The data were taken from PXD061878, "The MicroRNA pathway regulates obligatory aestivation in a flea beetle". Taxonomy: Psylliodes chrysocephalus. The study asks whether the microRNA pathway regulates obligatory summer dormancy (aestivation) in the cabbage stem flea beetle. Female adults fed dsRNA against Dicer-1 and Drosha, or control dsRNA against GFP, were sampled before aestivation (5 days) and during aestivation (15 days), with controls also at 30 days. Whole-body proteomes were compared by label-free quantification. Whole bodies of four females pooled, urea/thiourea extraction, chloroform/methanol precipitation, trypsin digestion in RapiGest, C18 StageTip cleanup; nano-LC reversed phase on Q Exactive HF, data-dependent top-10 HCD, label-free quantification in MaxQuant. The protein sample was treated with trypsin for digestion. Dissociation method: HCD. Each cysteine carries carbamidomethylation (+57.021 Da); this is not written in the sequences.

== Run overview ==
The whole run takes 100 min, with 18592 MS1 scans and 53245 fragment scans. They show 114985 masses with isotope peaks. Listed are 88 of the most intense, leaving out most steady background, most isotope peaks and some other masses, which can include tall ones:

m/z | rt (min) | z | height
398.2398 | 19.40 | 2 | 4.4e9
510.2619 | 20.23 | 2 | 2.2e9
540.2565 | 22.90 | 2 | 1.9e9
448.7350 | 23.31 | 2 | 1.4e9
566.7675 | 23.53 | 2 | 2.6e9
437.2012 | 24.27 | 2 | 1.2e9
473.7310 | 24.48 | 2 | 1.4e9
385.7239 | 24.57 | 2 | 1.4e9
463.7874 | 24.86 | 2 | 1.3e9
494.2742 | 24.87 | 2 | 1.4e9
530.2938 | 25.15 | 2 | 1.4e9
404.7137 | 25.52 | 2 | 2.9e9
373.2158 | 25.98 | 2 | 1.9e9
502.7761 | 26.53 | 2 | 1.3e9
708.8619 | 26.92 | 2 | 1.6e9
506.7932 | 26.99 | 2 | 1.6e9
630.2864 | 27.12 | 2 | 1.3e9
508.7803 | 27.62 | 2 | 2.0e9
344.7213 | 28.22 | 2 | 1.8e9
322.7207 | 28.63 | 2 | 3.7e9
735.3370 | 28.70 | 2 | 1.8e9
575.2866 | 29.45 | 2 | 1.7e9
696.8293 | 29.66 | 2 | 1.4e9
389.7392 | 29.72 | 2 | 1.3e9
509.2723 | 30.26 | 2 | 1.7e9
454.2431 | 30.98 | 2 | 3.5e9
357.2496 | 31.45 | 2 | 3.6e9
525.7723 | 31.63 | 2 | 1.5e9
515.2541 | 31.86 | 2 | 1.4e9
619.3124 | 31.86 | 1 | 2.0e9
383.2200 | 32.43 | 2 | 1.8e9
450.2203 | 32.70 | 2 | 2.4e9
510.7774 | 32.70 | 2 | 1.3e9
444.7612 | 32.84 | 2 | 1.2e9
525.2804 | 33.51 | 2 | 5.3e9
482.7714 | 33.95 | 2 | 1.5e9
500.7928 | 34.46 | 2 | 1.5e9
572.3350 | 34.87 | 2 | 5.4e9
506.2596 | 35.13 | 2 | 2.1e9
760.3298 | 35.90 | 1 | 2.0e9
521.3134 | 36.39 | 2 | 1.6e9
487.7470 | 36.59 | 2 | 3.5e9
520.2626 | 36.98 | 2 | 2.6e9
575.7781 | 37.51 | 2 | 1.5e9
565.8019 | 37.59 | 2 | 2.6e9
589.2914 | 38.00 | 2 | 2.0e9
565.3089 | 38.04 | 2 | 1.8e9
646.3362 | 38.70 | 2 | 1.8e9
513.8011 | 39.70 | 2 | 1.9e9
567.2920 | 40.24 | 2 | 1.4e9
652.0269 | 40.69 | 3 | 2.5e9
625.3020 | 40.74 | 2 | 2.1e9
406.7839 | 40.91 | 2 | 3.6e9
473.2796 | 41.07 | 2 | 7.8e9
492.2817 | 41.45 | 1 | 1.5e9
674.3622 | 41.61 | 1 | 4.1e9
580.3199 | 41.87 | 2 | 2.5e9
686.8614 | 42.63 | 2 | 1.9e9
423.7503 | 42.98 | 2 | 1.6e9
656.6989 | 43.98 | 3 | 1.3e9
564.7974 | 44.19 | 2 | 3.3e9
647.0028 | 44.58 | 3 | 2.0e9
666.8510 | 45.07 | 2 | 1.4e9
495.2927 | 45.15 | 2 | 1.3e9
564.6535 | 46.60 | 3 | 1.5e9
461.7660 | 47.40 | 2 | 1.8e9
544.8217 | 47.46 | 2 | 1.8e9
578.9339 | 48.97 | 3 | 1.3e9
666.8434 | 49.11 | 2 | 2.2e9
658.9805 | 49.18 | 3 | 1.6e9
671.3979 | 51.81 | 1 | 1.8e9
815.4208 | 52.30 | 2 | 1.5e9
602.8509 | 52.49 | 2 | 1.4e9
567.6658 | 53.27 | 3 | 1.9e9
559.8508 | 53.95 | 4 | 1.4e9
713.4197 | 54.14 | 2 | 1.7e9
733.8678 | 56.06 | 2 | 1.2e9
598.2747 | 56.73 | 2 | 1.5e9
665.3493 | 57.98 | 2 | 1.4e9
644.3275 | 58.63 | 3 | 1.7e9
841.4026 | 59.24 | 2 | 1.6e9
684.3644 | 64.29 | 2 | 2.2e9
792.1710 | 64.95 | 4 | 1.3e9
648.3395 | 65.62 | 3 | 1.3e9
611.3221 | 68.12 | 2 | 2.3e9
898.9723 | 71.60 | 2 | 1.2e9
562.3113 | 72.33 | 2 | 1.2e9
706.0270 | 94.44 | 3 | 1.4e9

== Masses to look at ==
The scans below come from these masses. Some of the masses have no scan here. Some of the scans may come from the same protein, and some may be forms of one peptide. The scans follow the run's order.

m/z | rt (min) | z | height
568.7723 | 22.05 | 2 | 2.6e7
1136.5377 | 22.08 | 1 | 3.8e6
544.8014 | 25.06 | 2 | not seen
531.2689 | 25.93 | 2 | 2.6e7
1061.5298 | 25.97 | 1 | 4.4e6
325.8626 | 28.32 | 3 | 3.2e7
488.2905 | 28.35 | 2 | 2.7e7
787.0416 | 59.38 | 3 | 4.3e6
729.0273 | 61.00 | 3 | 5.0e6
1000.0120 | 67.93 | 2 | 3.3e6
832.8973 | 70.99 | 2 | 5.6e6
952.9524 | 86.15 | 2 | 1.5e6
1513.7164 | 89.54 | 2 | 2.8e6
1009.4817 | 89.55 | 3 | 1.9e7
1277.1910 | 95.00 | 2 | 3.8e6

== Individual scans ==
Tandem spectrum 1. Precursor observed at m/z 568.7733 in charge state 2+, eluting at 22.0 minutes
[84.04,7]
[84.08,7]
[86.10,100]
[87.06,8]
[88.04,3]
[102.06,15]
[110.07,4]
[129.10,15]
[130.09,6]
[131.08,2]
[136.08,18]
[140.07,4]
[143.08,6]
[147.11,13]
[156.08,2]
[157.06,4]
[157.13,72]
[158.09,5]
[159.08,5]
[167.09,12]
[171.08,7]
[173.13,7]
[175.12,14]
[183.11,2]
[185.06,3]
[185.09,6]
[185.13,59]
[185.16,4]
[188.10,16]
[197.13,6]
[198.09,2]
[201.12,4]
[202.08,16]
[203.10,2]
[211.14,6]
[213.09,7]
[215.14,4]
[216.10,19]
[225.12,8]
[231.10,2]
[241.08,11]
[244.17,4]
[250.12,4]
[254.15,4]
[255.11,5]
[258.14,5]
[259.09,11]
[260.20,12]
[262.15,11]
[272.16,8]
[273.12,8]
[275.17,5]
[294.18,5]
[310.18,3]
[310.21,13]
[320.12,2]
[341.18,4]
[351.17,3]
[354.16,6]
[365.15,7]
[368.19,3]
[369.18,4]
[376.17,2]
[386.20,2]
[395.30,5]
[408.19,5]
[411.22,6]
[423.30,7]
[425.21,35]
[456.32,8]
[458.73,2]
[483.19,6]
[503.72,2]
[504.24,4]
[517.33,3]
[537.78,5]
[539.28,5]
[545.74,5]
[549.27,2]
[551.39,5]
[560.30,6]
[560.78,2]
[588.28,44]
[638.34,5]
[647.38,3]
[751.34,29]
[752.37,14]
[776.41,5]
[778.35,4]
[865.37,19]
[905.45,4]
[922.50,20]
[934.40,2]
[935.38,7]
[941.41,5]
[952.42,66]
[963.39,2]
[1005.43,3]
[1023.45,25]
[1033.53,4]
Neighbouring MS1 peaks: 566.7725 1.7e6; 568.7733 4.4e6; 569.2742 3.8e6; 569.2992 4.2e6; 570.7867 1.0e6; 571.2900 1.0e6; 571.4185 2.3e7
Peptide call: LASNYYYSR
Confidence in the match: 99%
Peak annotations:
86.10  imm(L/I)
157.13  a2
952.42  y7
185.13  b2
588.28  y4
425.21  y3
751.34  y5
1023.45  y8
136.08  imm(Y)
202.08  int. SN
175.12  y1
262.15  y2
87.06  imm(N)
273.12  int. ASN
272.16  b3
935.38  y7-NH3
365.15  int. SNY
159.08  int. AS
158.09  y1-NH3
408.19  y3-NH3
255.11  int. ASN-H2O
254.15  b3-H2O
244.17  a3
369.18  b4-NH3
368.19  b4-H2O
549.27  b5
934.40  y7-H2O
376.17  y5^2+
386.20  b4
131.08  int. AS-CO
503.72  y8-NH3^2+

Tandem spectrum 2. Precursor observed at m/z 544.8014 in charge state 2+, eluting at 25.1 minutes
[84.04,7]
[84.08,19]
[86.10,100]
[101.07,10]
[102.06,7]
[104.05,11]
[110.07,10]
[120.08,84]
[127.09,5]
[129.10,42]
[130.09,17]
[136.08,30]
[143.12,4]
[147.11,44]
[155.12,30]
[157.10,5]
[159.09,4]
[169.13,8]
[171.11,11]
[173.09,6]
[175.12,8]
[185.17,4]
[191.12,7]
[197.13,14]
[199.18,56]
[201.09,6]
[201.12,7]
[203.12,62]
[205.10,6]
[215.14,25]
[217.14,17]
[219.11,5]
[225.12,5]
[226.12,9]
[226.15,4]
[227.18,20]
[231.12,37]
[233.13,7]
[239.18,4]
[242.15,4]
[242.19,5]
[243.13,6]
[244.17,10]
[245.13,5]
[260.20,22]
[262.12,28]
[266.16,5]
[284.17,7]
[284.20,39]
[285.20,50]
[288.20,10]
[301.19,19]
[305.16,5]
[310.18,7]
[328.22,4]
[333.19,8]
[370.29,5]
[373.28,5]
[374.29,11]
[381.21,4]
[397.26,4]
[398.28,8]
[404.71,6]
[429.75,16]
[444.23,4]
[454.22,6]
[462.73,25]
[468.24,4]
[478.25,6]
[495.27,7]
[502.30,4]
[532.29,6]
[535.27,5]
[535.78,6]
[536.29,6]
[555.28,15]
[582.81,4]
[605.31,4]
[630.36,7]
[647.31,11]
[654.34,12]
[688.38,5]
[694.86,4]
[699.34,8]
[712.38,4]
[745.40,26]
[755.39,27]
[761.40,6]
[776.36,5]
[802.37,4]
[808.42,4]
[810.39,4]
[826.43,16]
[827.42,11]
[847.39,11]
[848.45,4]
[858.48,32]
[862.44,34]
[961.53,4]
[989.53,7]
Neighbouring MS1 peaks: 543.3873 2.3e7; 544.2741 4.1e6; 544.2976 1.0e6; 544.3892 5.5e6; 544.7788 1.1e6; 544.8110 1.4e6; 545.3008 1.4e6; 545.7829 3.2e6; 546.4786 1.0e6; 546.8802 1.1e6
Peptide call: VMLGYQLHK
Confidence in the match: 99%
Peak annotations:
86.10  imm(L/I)
203.12  a2
147.11  y1
129.10  y1-H2O
231.12  b2
858.48  y7
136.08  imm(Y)
745.40  y6
84.08  imm(K-NH3)
130.09  y1-NH3
429.75  y7^2+
104.05  imm(M)
101.07  imm(Q)
110.07  imm(H)
84.04  imm(Q-NH3)
989.53  y8
284.17  y2
536.29  precursor-NH3^2+
688.38  y5
266.16  y2-H2O
397.26  y3

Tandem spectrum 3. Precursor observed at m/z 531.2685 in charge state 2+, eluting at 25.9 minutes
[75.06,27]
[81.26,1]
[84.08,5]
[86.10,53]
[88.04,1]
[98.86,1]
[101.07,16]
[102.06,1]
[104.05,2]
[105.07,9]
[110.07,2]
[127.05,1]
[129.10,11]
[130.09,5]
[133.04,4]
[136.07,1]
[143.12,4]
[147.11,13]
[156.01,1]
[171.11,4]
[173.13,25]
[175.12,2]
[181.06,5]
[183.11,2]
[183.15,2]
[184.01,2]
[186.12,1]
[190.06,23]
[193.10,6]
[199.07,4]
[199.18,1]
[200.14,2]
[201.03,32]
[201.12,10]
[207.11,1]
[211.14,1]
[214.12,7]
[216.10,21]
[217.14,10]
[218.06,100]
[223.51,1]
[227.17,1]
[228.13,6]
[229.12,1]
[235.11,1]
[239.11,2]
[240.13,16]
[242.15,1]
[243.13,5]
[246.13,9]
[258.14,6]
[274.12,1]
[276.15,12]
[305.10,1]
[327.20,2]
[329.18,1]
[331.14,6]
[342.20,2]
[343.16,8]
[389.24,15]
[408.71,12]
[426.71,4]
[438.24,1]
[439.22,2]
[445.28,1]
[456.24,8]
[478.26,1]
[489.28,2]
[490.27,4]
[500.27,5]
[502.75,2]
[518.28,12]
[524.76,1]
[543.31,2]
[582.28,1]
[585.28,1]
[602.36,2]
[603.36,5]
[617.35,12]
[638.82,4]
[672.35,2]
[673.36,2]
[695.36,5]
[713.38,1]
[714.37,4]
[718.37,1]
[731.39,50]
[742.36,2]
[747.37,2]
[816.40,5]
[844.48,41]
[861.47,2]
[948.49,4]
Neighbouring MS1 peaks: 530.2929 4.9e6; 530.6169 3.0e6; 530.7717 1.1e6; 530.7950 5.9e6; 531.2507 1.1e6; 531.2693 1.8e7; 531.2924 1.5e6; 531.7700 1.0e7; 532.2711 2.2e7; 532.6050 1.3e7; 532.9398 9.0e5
Peptide call: GCINVELEK
Confidence in the match: 99%
Peak annotations:
218.06  b2
86.10  imm(L/I)
731.39  y6
844.48  y7
190.06  a2
389.24  y3
147.11  y1
617.35  y5
518.28  y4
276.15  y2
129.10  y1-H2O
201.12  int. VE-CO
246.13  int. CI-CO
456.24  int. INVE
343.16  int. NVE
214.12  int. NV
258.14  y2-H2O
331.14  b3
228.13  int. IN
130.09  y1-NH3
84.08  imm(K-NH3)
243.13  int. EL
500.27  y4-H2O
714.37  y6-NH3
133.04  imm(C(cam))
502.75  y8^2+
200.14  int. IN-CO
327.20  int. INV
342.20  int. VEL
186.12  int. NV-CO
229.12  int. VE
102.06  imm(E)
713.38  y6-H2O
274.12  int. CI

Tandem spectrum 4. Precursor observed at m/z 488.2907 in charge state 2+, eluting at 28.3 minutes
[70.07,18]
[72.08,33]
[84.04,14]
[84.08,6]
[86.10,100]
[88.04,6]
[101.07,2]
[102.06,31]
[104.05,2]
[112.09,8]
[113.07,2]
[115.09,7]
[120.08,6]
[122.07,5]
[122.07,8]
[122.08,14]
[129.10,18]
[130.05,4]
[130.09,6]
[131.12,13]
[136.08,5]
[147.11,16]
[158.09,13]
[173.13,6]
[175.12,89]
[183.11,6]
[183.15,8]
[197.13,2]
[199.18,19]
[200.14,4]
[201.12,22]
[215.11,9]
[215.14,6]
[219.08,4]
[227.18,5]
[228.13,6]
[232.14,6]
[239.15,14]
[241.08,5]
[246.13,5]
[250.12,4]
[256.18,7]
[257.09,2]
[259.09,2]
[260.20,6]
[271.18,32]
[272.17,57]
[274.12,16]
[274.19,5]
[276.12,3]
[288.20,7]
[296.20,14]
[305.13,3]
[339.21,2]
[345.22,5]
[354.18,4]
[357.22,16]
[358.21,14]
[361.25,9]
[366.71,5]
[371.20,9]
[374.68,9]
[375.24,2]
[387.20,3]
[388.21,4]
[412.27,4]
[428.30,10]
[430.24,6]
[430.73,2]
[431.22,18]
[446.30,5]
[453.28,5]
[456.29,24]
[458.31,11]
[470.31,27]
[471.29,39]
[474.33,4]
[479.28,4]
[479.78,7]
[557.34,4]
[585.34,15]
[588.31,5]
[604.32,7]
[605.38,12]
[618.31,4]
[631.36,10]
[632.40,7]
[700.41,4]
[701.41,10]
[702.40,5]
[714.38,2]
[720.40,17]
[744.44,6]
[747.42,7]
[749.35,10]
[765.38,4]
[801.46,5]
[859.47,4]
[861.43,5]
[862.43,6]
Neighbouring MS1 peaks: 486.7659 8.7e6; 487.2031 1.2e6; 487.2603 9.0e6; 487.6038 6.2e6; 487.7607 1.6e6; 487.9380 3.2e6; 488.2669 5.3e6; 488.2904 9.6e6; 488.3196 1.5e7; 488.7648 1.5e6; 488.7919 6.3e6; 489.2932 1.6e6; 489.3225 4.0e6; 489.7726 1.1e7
Peptide call: VRDFLLGR
Confidence in the match: 99%
Peak annotations:
86.10  imm(L/I)
175.12  y1
72.08  imm(V)
720.40  y6
239.15  b2-NH3
158.09  y1-NH3
605.38  y5
458.31  y4
631.36  b5
371.20  b3
215.11  y2-NH3
112.09  imm(R-NH3)
479.78  precursor-NH3^2+
256.18  b2
120.08  imm(F)
232.14  y2
430.24  y7-NH3^2+
744.44  b6
88.04  imm(D)
702.40  y6-H2O
801.46  b7
345.22  y3
859.47  y7-NH3
354.18  b3-NH3
479.28  precursor-H2O^2+
Likely interfering peptide: RVTVEEDGTITIK [z=3] - y1 147.11, y2 260.20, b3 357.22, y3 361.25, b4 456.29, y4 474.33, b5 585.34, y6 632.40, b6 714.38

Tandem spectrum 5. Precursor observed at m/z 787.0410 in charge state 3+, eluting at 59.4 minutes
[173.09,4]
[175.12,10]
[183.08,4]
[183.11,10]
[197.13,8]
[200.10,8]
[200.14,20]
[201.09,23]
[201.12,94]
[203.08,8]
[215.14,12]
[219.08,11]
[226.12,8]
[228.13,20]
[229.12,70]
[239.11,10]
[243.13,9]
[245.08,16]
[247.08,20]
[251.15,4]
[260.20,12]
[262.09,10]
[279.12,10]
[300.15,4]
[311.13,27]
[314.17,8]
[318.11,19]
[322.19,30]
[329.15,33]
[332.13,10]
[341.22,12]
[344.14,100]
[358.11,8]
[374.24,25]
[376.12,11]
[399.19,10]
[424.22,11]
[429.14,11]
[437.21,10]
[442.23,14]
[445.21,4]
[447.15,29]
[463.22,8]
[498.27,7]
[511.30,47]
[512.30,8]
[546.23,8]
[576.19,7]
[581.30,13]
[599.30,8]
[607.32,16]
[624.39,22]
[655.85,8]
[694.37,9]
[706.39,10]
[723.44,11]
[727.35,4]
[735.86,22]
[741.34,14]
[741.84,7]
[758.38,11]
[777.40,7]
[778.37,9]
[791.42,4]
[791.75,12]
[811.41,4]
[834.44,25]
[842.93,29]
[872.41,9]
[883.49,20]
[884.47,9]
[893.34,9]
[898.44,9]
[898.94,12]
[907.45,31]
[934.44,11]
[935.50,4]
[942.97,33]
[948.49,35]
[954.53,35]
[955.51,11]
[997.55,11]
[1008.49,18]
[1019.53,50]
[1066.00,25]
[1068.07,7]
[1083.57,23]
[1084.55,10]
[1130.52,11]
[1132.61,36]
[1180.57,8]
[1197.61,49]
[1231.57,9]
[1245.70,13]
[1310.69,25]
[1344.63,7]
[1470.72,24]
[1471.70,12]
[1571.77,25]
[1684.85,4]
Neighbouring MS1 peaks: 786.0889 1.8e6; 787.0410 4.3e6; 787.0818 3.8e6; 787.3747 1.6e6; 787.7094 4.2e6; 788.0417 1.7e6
Peptide call: VEDMAELTCLNEACVLHNLK
Confidence in the match: 99%
Peak annotations:
344.14  b3
201.12  a2
229.12  b2
1197.61  y10
511.30  y4
954.53  y8
942.97  y16^2+
907.45  y15^2+
842.93  y14^2+
1066.00  y18^2+
374.24  y3
1310.69  y11
1571.77  y13
1470.72  y12
201.09  int. AE
1083.57  y9
624.39  y5
735.86  y12^2+
200.14  int. LN-CO
883.49  y7
228.13  int. LN
247.08  int. DM
318.11  int. DMA
1008.49  y17^2+
245.08  int. ED
260.20  y2
898.94  y15-NH3^2+
215.14  int. LT
219.08  int. DM-CO
934.44  y16-NH3^2+
376.12  int. EDM
723.44  y6
1130.52  y19^2+
332.13  int. MAE
262.09  int. TC
898.44  y15-H2O^2+
243.13  int. EL
203.08  int. MA
546.23  b5
197.13  int. LT-H2O
314.17  int. AEL
358.11  int. EDM-H2O
599.30  y10^2+
1180.57  y10-NH3
655.85  y11^2+
183.08  int. AE-H2O
173.09  int. AE-CO
1684.85  y14
727.35  y12-NH3^2+
251.15  int. LH
445.21  int. MAEL

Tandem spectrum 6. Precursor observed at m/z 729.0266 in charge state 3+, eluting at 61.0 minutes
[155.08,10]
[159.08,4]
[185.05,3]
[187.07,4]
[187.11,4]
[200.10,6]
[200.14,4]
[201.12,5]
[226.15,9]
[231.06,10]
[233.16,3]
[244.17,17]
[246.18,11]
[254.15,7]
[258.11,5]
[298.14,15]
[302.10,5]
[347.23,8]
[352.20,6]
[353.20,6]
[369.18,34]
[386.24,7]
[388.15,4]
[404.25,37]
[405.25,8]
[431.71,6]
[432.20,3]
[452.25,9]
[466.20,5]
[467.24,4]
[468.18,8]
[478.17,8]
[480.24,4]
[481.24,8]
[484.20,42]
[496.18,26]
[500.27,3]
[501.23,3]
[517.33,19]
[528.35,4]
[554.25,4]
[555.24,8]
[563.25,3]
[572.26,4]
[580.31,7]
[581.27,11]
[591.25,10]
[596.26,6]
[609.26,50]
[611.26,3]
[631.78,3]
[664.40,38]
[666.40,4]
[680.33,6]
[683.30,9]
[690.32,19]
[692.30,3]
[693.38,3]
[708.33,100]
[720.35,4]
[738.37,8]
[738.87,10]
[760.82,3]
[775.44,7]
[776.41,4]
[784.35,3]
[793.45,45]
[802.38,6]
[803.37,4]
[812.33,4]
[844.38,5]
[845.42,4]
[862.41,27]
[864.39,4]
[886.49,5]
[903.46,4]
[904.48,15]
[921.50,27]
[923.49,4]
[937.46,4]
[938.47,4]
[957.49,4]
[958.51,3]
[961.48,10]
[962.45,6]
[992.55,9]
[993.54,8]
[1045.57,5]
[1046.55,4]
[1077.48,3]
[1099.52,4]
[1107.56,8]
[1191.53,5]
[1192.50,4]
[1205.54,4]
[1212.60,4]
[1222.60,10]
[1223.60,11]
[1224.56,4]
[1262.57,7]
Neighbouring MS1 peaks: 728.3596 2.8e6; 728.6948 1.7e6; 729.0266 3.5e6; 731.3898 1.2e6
Peptide call: EDNHIVPGVDDAQEFLGTVK isolated at M+2
Confidence in the match: 99%
Peak annotations:
708.33  b6
609.26  b5
793.45  y7
484.20  int. PGVDD
664.40  y6
404.25  y4
369.18  int. PGVD
862.41  b8
921.50  y8
496.18  b4
517.33  y5
690.32  b6-H2O
904.48  y8-NH3
581.27  a5
246.18  y2
1223.60  y11 isotope
591.25  b5-H2O
231.06  int. DD
738.87  y14^2+ isotope
961.48  b9
1222.60  y11
155.08  int. PG
992.55  y9
452.25  y8-H2O^2+
478.17  b4-H2O
347.23  y3
738.37  y14^2+
481.24  b9^2+
1107.56  y10
468.18  a4
555.24  int. PGVDDA
254.15  int. VPG
386.24  y4-H2O
775.44  y7-H2O
1262.57  b12
431.71  b8^2+
200.10  int. AQ
596.26  b11^2+
1191.53  b11
302.10  int. DDA
201.12  int. TV
159.08  int. GT
776.41  y7-NH3
187.07  int. DA

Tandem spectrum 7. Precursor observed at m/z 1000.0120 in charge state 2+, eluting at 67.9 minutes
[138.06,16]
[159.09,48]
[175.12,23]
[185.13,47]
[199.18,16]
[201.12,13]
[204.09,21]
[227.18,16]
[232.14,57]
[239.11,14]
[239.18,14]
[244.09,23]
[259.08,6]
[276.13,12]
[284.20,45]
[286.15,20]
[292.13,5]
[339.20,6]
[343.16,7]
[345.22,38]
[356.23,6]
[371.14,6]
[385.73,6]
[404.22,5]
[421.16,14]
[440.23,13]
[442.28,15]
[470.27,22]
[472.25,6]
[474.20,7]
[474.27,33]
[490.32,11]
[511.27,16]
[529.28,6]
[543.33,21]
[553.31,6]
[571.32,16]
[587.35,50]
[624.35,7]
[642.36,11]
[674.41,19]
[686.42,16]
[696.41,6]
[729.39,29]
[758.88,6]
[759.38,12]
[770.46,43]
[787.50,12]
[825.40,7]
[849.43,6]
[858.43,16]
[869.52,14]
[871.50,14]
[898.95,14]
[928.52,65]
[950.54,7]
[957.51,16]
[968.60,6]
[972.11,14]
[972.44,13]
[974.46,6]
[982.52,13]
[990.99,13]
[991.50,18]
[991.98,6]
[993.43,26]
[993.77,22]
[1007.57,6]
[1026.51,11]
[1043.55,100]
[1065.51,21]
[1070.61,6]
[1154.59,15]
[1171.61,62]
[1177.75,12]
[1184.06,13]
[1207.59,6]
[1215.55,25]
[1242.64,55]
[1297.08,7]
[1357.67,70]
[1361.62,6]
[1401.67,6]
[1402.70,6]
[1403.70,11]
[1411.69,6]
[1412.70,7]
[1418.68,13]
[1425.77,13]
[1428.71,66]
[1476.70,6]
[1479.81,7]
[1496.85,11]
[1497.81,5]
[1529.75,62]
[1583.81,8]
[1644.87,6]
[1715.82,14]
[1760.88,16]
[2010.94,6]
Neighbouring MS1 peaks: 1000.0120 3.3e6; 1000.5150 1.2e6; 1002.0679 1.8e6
Peptide call: IAVWTADAQN[Deamidated]GNAVLEIGR
Confidence in the match: 99%
Peak annotations:
1043.55  y10
1357.67  y13
1428.71  y14
928.52  y9
1529.75  y15
1171.61  y11
232.14  y2
1242.64  y12
587.35  y5
159.09  imm(W)
185.13  b2
284.20  b3
345.22  y3
474.27  y4
175.12  y1
244.09  int. QN[Deamidated]
470.27  b4
543.33  a5
991.50  precursor-NH3^2+
571.32  b5
686.42  y6
858.43  y16^2+
1154.59  y11-NH3
442.28  a4
898.95  y17-H2O^2+
1715.82  y16
871.50  y8
642.36  b6
1026.51  y10-NH3
474.20  int. WTAD
1412.70  y14-NH3 isotope
624.35  b6-H2O
553.31  b5-H2O
1411.69  y14-NH3

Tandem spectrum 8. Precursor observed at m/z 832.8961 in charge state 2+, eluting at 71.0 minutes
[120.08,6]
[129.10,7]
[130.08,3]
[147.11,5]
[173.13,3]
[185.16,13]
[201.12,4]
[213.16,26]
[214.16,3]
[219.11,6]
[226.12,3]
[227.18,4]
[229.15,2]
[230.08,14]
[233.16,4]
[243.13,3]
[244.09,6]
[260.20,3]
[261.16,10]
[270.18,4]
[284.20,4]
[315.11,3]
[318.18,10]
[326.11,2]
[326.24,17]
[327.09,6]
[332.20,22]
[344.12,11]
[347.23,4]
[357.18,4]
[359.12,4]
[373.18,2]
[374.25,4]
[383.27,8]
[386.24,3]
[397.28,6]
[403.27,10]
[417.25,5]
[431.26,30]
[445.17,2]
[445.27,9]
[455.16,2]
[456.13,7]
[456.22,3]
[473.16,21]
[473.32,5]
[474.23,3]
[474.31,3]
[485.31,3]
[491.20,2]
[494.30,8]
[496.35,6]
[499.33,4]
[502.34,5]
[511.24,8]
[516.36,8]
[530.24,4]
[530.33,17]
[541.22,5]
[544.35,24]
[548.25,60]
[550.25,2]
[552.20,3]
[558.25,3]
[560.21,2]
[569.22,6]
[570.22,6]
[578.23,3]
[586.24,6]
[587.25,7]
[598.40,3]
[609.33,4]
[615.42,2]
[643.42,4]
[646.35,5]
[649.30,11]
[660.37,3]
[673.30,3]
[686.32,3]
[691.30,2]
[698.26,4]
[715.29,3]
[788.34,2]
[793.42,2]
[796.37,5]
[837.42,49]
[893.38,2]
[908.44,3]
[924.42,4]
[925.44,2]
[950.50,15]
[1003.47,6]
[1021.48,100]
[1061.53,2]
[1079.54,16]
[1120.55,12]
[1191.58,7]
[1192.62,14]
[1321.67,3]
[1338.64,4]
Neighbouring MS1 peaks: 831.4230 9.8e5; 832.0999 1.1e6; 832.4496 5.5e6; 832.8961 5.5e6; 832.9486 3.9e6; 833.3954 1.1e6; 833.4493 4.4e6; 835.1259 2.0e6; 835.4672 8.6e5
Peptide call: NDNELEIPMDFSIK
Confidence in the match: 99%
Peak annotations:
837.42  y7
473.16  b4
1079.54  y9
950.50  y8
230.08  b2
1192.62  y10
344.12  b3
494.30  y4
456.13  b4-NH3
129.10  y1-H2O
569.22  b5-NH3
120.08  imm(F)
586.24  b5
327.09  b3-NH3
147.11  y1
359.12  int. DNE
698.26  b6-NH3
357.18  int. NEL
347.23  y3
609.33  y5
260.20  y2
715.29  b6
578.23  int. PMDFS
558.25  a5
1321.67  y11
130.08  y1-NH3
491.20  int. PMDF
1061.53  y9-H2O
445.17  a4
925.44  b8
326.11  b3-H2O
455.16  b4-H2O
Likely interfering peptide: VILFAVPGAFTPGCSK [z=2] - b2 213.16, b3 326.24, b5 544.35, y5 548.25, b6 643.42, y6 649.30, y7 796.37, y9 924.42, y10 1021.48, y11 1120.55, y12 1191.58

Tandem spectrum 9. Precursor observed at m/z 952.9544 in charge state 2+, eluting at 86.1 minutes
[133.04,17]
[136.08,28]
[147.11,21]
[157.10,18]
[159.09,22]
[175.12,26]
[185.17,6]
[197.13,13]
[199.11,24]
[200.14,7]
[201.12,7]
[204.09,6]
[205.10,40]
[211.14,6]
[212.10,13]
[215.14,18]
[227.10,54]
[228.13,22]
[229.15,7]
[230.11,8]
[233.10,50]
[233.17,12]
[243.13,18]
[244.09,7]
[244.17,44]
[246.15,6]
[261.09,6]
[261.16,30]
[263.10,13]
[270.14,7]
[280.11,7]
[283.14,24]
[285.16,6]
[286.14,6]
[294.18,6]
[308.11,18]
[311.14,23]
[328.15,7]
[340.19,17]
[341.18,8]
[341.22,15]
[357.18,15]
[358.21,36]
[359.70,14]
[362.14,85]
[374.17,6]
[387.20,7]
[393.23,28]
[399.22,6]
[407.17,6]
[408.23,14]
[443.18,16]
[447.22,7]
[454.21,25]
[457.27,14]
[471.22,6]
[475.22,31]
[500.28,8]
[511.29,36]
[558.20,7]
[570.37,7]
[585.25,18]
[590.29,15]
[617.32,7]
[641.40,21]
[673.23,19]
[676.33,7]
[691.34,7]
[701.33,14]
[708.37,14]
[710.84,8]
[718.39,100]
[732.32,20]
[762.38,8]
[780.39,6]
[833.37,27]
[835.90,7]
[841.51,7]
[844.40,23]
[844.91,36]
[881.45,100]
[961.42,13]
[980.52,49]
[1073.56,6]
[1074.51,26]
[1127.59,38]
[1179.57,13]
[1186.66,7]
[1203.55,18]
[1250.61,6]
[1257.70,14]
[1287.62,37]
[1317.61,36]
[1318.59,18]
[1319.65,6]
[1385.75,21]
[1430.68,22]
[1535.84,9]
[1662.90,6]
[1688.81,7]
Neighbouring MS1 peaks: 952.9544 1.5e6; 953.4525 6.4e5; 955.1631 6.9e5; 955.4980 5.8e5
Peptide call: TMEILNELQTFMCFK
Confidence in the match: 99%
Peak annotations:
362.14  b3
233.10  b2
205.10  a2
1317.61  y10
475.22  b4
833.37  y6
1074.51  y8
454.21  y3
1430.68  y11
147.11  y1
732.32  y5
585.25  y4
1203.55  y9
133.04  imm(C(cam))
341.22  int. ILN
357.18  int. LNE
961.42  y7
447.22  a4
294.18  y2

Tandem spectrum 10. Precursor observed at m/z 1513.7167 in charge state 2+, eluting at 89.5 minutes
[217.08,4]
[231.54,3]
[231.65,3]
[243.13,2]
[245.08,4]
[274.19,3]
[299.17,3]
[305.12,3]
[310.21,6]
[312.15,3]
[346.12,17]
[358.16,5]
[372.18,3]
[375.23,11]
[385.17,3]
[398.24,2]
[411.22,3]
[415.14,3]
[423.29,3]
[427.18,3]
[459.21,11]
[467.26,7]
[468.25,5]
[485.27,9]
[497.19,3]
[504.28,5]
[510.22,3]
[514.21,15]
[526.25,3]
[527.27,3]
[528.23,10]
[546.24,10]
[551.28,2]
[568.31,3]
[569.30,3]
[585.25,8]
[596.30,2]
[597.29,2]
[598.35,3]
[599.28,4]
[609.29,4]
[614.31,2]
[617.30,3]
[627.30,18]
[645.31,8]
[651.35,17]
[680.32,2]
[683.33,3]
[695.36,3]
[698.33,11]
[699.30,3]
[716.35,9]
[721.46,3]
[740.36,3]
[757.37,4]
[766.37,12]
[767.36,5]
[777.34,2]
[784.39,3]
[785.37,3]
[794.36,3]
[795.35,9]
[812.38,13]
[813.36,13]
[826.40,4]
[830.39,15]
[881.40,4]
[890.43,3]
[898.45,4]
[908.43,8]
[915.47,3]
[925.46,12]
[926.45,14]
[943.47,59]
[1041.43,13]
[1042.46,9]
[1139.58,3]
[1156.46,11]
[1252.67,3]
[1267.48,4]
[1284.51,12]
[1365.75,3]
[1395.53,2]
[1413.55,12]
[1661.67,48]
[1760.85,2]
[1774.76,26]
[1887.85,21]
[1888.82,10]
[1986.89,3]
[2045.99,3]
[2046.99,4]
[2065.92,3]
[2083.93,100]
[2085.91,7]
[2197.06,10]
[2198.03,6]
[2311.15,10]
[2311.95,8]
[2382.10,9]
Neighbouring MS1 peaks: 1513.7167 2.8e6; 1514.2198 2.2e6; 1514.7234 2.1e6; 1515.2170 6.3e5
Peptide call: TDELSVANLPVLLFTEQDCDDFETVR
Confidence in the match: 99%
Peak annotations:
2083.93  y17
943.47  b9
1661.67  y13
1774.76  y14
1887.85  y15
627.30  b6-H2O
346.12  b3
651.35  y5
830.39  b8
926.45  b9-NH3
813.36  b8-NH3
1041.43  y8
812.38  b8-H2O
1413.55  y11
1284.51  y10
766.37  y6
925.46  b9-H2O
459.21  b4
1156.46  y9
698.33  b7-H2O
375.23  y3
528.23  b5-H2O
2197.06  y18
546.24  b5
2382.10  y20
716.35  b7
645.31  b6
310.21  int. LPV
504.28  y4
358.16  int. DEL
217.08  b2
245.08  int. DE
881.40  y7
1267.48  y10-NH3
423.29  int. LPVL
1986.89  y16
274.19  y2
1139.58  b11
299.17  int. ANL
1365.75  b13
915.47  a9
1252.67  b12
372.18  int. SVAN
243.13  int. EL
1395.53  y11-H2O
398.24  int. VANL

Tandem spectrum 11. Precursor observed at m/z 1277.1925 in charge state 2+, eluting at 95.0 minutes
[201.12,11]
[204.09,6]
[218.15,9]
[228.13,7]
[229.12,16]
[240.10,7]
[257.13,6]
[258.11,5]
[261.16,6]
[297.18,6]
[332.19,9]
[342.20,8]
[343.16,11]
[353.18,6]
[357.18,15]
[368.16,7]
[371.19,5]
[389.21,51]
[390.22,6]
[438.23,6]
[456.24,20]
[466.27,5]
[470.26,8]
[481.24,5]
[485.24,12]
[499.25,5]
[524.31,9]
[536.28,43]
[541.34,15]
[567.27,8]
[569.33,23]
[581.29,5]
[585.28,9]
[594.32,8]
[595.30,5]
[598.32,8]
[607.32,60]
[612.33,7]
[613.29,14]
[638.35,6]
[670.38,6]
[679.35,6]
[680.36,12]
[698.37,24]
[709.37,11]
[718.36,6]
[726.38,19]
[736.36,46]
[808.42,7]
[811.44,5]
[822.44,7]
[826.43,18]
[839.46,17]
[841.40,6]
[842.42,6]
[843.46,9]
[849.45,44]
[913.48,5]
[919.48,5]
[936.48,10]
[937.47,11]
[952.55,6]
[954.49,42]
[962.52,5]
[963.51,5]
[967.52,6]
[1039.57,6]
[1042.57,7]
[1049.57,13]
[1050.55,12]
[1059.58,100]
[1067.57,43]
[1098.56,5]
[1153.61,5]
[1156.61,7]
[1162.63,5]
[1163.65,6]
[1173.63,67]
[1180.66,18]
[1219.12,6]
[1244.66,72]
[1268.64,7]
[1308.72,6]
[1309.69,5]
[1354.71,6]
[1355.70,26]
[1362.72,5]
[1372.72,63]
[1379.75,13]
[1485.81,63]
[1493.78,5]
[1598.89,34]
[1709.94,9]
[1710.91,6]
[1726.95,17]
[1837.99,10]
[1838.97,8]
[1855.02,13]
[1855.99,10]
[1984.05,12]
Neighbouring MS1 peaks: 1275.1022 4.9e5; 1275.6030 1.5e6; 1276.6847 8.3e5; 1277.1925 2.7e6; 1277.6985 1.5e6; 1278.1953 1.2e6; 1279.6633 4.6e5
Peptide call: DLIGGLEQQLLQANPILEAFGNAK isolated at M+1
Confidence in the match: 99%
Peak annotations:
1059.58  y10
1244.66  y12
1173.63  y11
1485.81  y14
1372.72  y13
607.32  y6
389.21  y4
736.36  y7
849.45  y8
536.28  y5
1067.57  b10
954.49  b9
1598.89  y15
1355.70  y13-NH3
698.37  b7
569.33  b6
456.24  b5
826.43  b8
1180.66  b11
1726.95  y16
229.12  b2
541.34  a6
357.18  int. GGLE
1855.02  y17
1379.75  b13
1049.57  b10-H2O
1050.55  b10-NH3
1984.05  y18
680.36  b7-H2O
937.47  b9-NH3
201.12  a2
936.48  b9-H2O
1837.99  y17-NH3
332.19  y3
218.15  y2
524.31  int. PILEA
342.20  b3
228.13  int. IGG
808.42  b8-H2O
1156.61  y11-NH3
240.10  int. EQ-H2O
670.38  a7
353.18  int. LEQ-H2O
1354.71  y13-H2O
257.13  int. QQ
1308.72  b12
718.36  y7-H2O
499.25  int. LEQQ
1493.78  b14
1362.72  b13-NH3
1162.63  y22^2+
258.11  int. EQ
371.19  int. LEQ

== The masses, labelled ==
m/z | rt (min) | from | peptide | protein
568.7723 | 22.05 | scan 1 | LASNYYYSR | NADH dehydrogenase [ubiquinone] 1 alpha subcomplex subunit 7 (A0A9P0CS29)
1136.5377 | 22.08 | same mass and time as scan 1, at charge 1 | LASNYYYSR | NADH dehydrogenase [ubiquinone] 1 alpha subcomplex subunit 7 (A0A9P0CS29)
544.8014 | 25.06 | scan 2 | VMLGYQLHK | eIF-4F 25 kDa subunit (A0A9P0GLV0)
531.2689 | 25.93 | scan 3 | GCINVELEK | 27 kDa hemolymph protein (A0A9P0DDS2)
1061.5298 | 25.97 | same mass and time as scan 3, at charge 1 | GCINVELEK | 27 kDa hemolymph protein (A0A9P0DDS2)
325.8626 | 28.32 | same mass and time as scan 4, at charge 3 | VRDFLLGR | NADH dehydrogenase [ubiquinone] 1 alpha subcomplex subunit 7 (A0A9P0CS29)
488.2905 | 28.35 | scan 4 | VRDFLLGR | NADH dehydrogenase [ubiquinone] 1 alpha subcomplex subunit 7 (A0A9P0CS29)
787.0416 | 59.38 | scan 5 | VEDMAELTCLNEACVLHNLK | Myosin heavy chain, non-muscle (A0A9P0CKH4)
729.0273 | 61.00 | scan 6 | EDNHIVPGVDDAQEFLGTVK isolated at M+2 | Myosin heavy chain, non-muscle (A0A9P0CKH4)
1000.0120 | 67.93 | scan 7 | IAVWTADAQN[Deamidated]GNAVLEIGR | eIF-4F 25 kDa subunit (A0A9P0GLV0)
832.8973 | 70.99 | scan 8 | NDNELEIPMDFSIK | eIF-4F 25 kDa subunit (A0A9P0GLV0)
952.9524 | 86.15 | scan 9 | TMEILNELQTFMCFK | 27 kDa hemolymph protein (A0A9P0DDS2)
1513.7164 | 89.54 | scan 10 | TDELSVANLPVLLFTEQDCDDFETVR | 27 kDa hemolymph protein (A0A9P0DDS2)
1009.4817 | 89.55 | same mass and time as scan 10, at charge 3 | TDELSVANLPVLLFTEQDCDDFETVR | 27 kDa hemolymph protein (A0A9P0DDS2)
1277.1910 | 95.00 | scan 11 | DLIGGLEQQLLQANPILEAFGNAK isolated at M+1 | Myosin heavy chain, non-muscle (A0A9P0CKH4)

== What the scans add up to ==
- Scans 1 and 4: 2 peptides of NADH dehydrogenase [ubiquinone] 1 alpha subcomplex subunit 7 (PSYICH_LOCUS5800, A0A9P0CS29). These scans cover residues 19-26 and 56-64 of its 104 residues.
- Scans 2, 7 and 8: 3 peptides of eIF-4F 25 kDa subunit (PSYICH_LOCUS13411, A0A9P0GLV0). These scans cover residues 17-30, 156-174 and 186-194 of its 210 residues.
- Scans 3, 9 and 10: 3 peptides of 27 kDa hemolymph protein (PSYICH_LOCUS15510, A0A9P0DDS2). These scans cover residues 155-169 and 208-242 of its 296 residues.
- Scans 5, 6 and 11: 3 peptides of Myosin heavy chain, non-muscle (PSYICH_LOCUS2261, A0A9P0CKH4). These scans cover residues 115-134, 240-263 and 343-362 of its 1982 residues.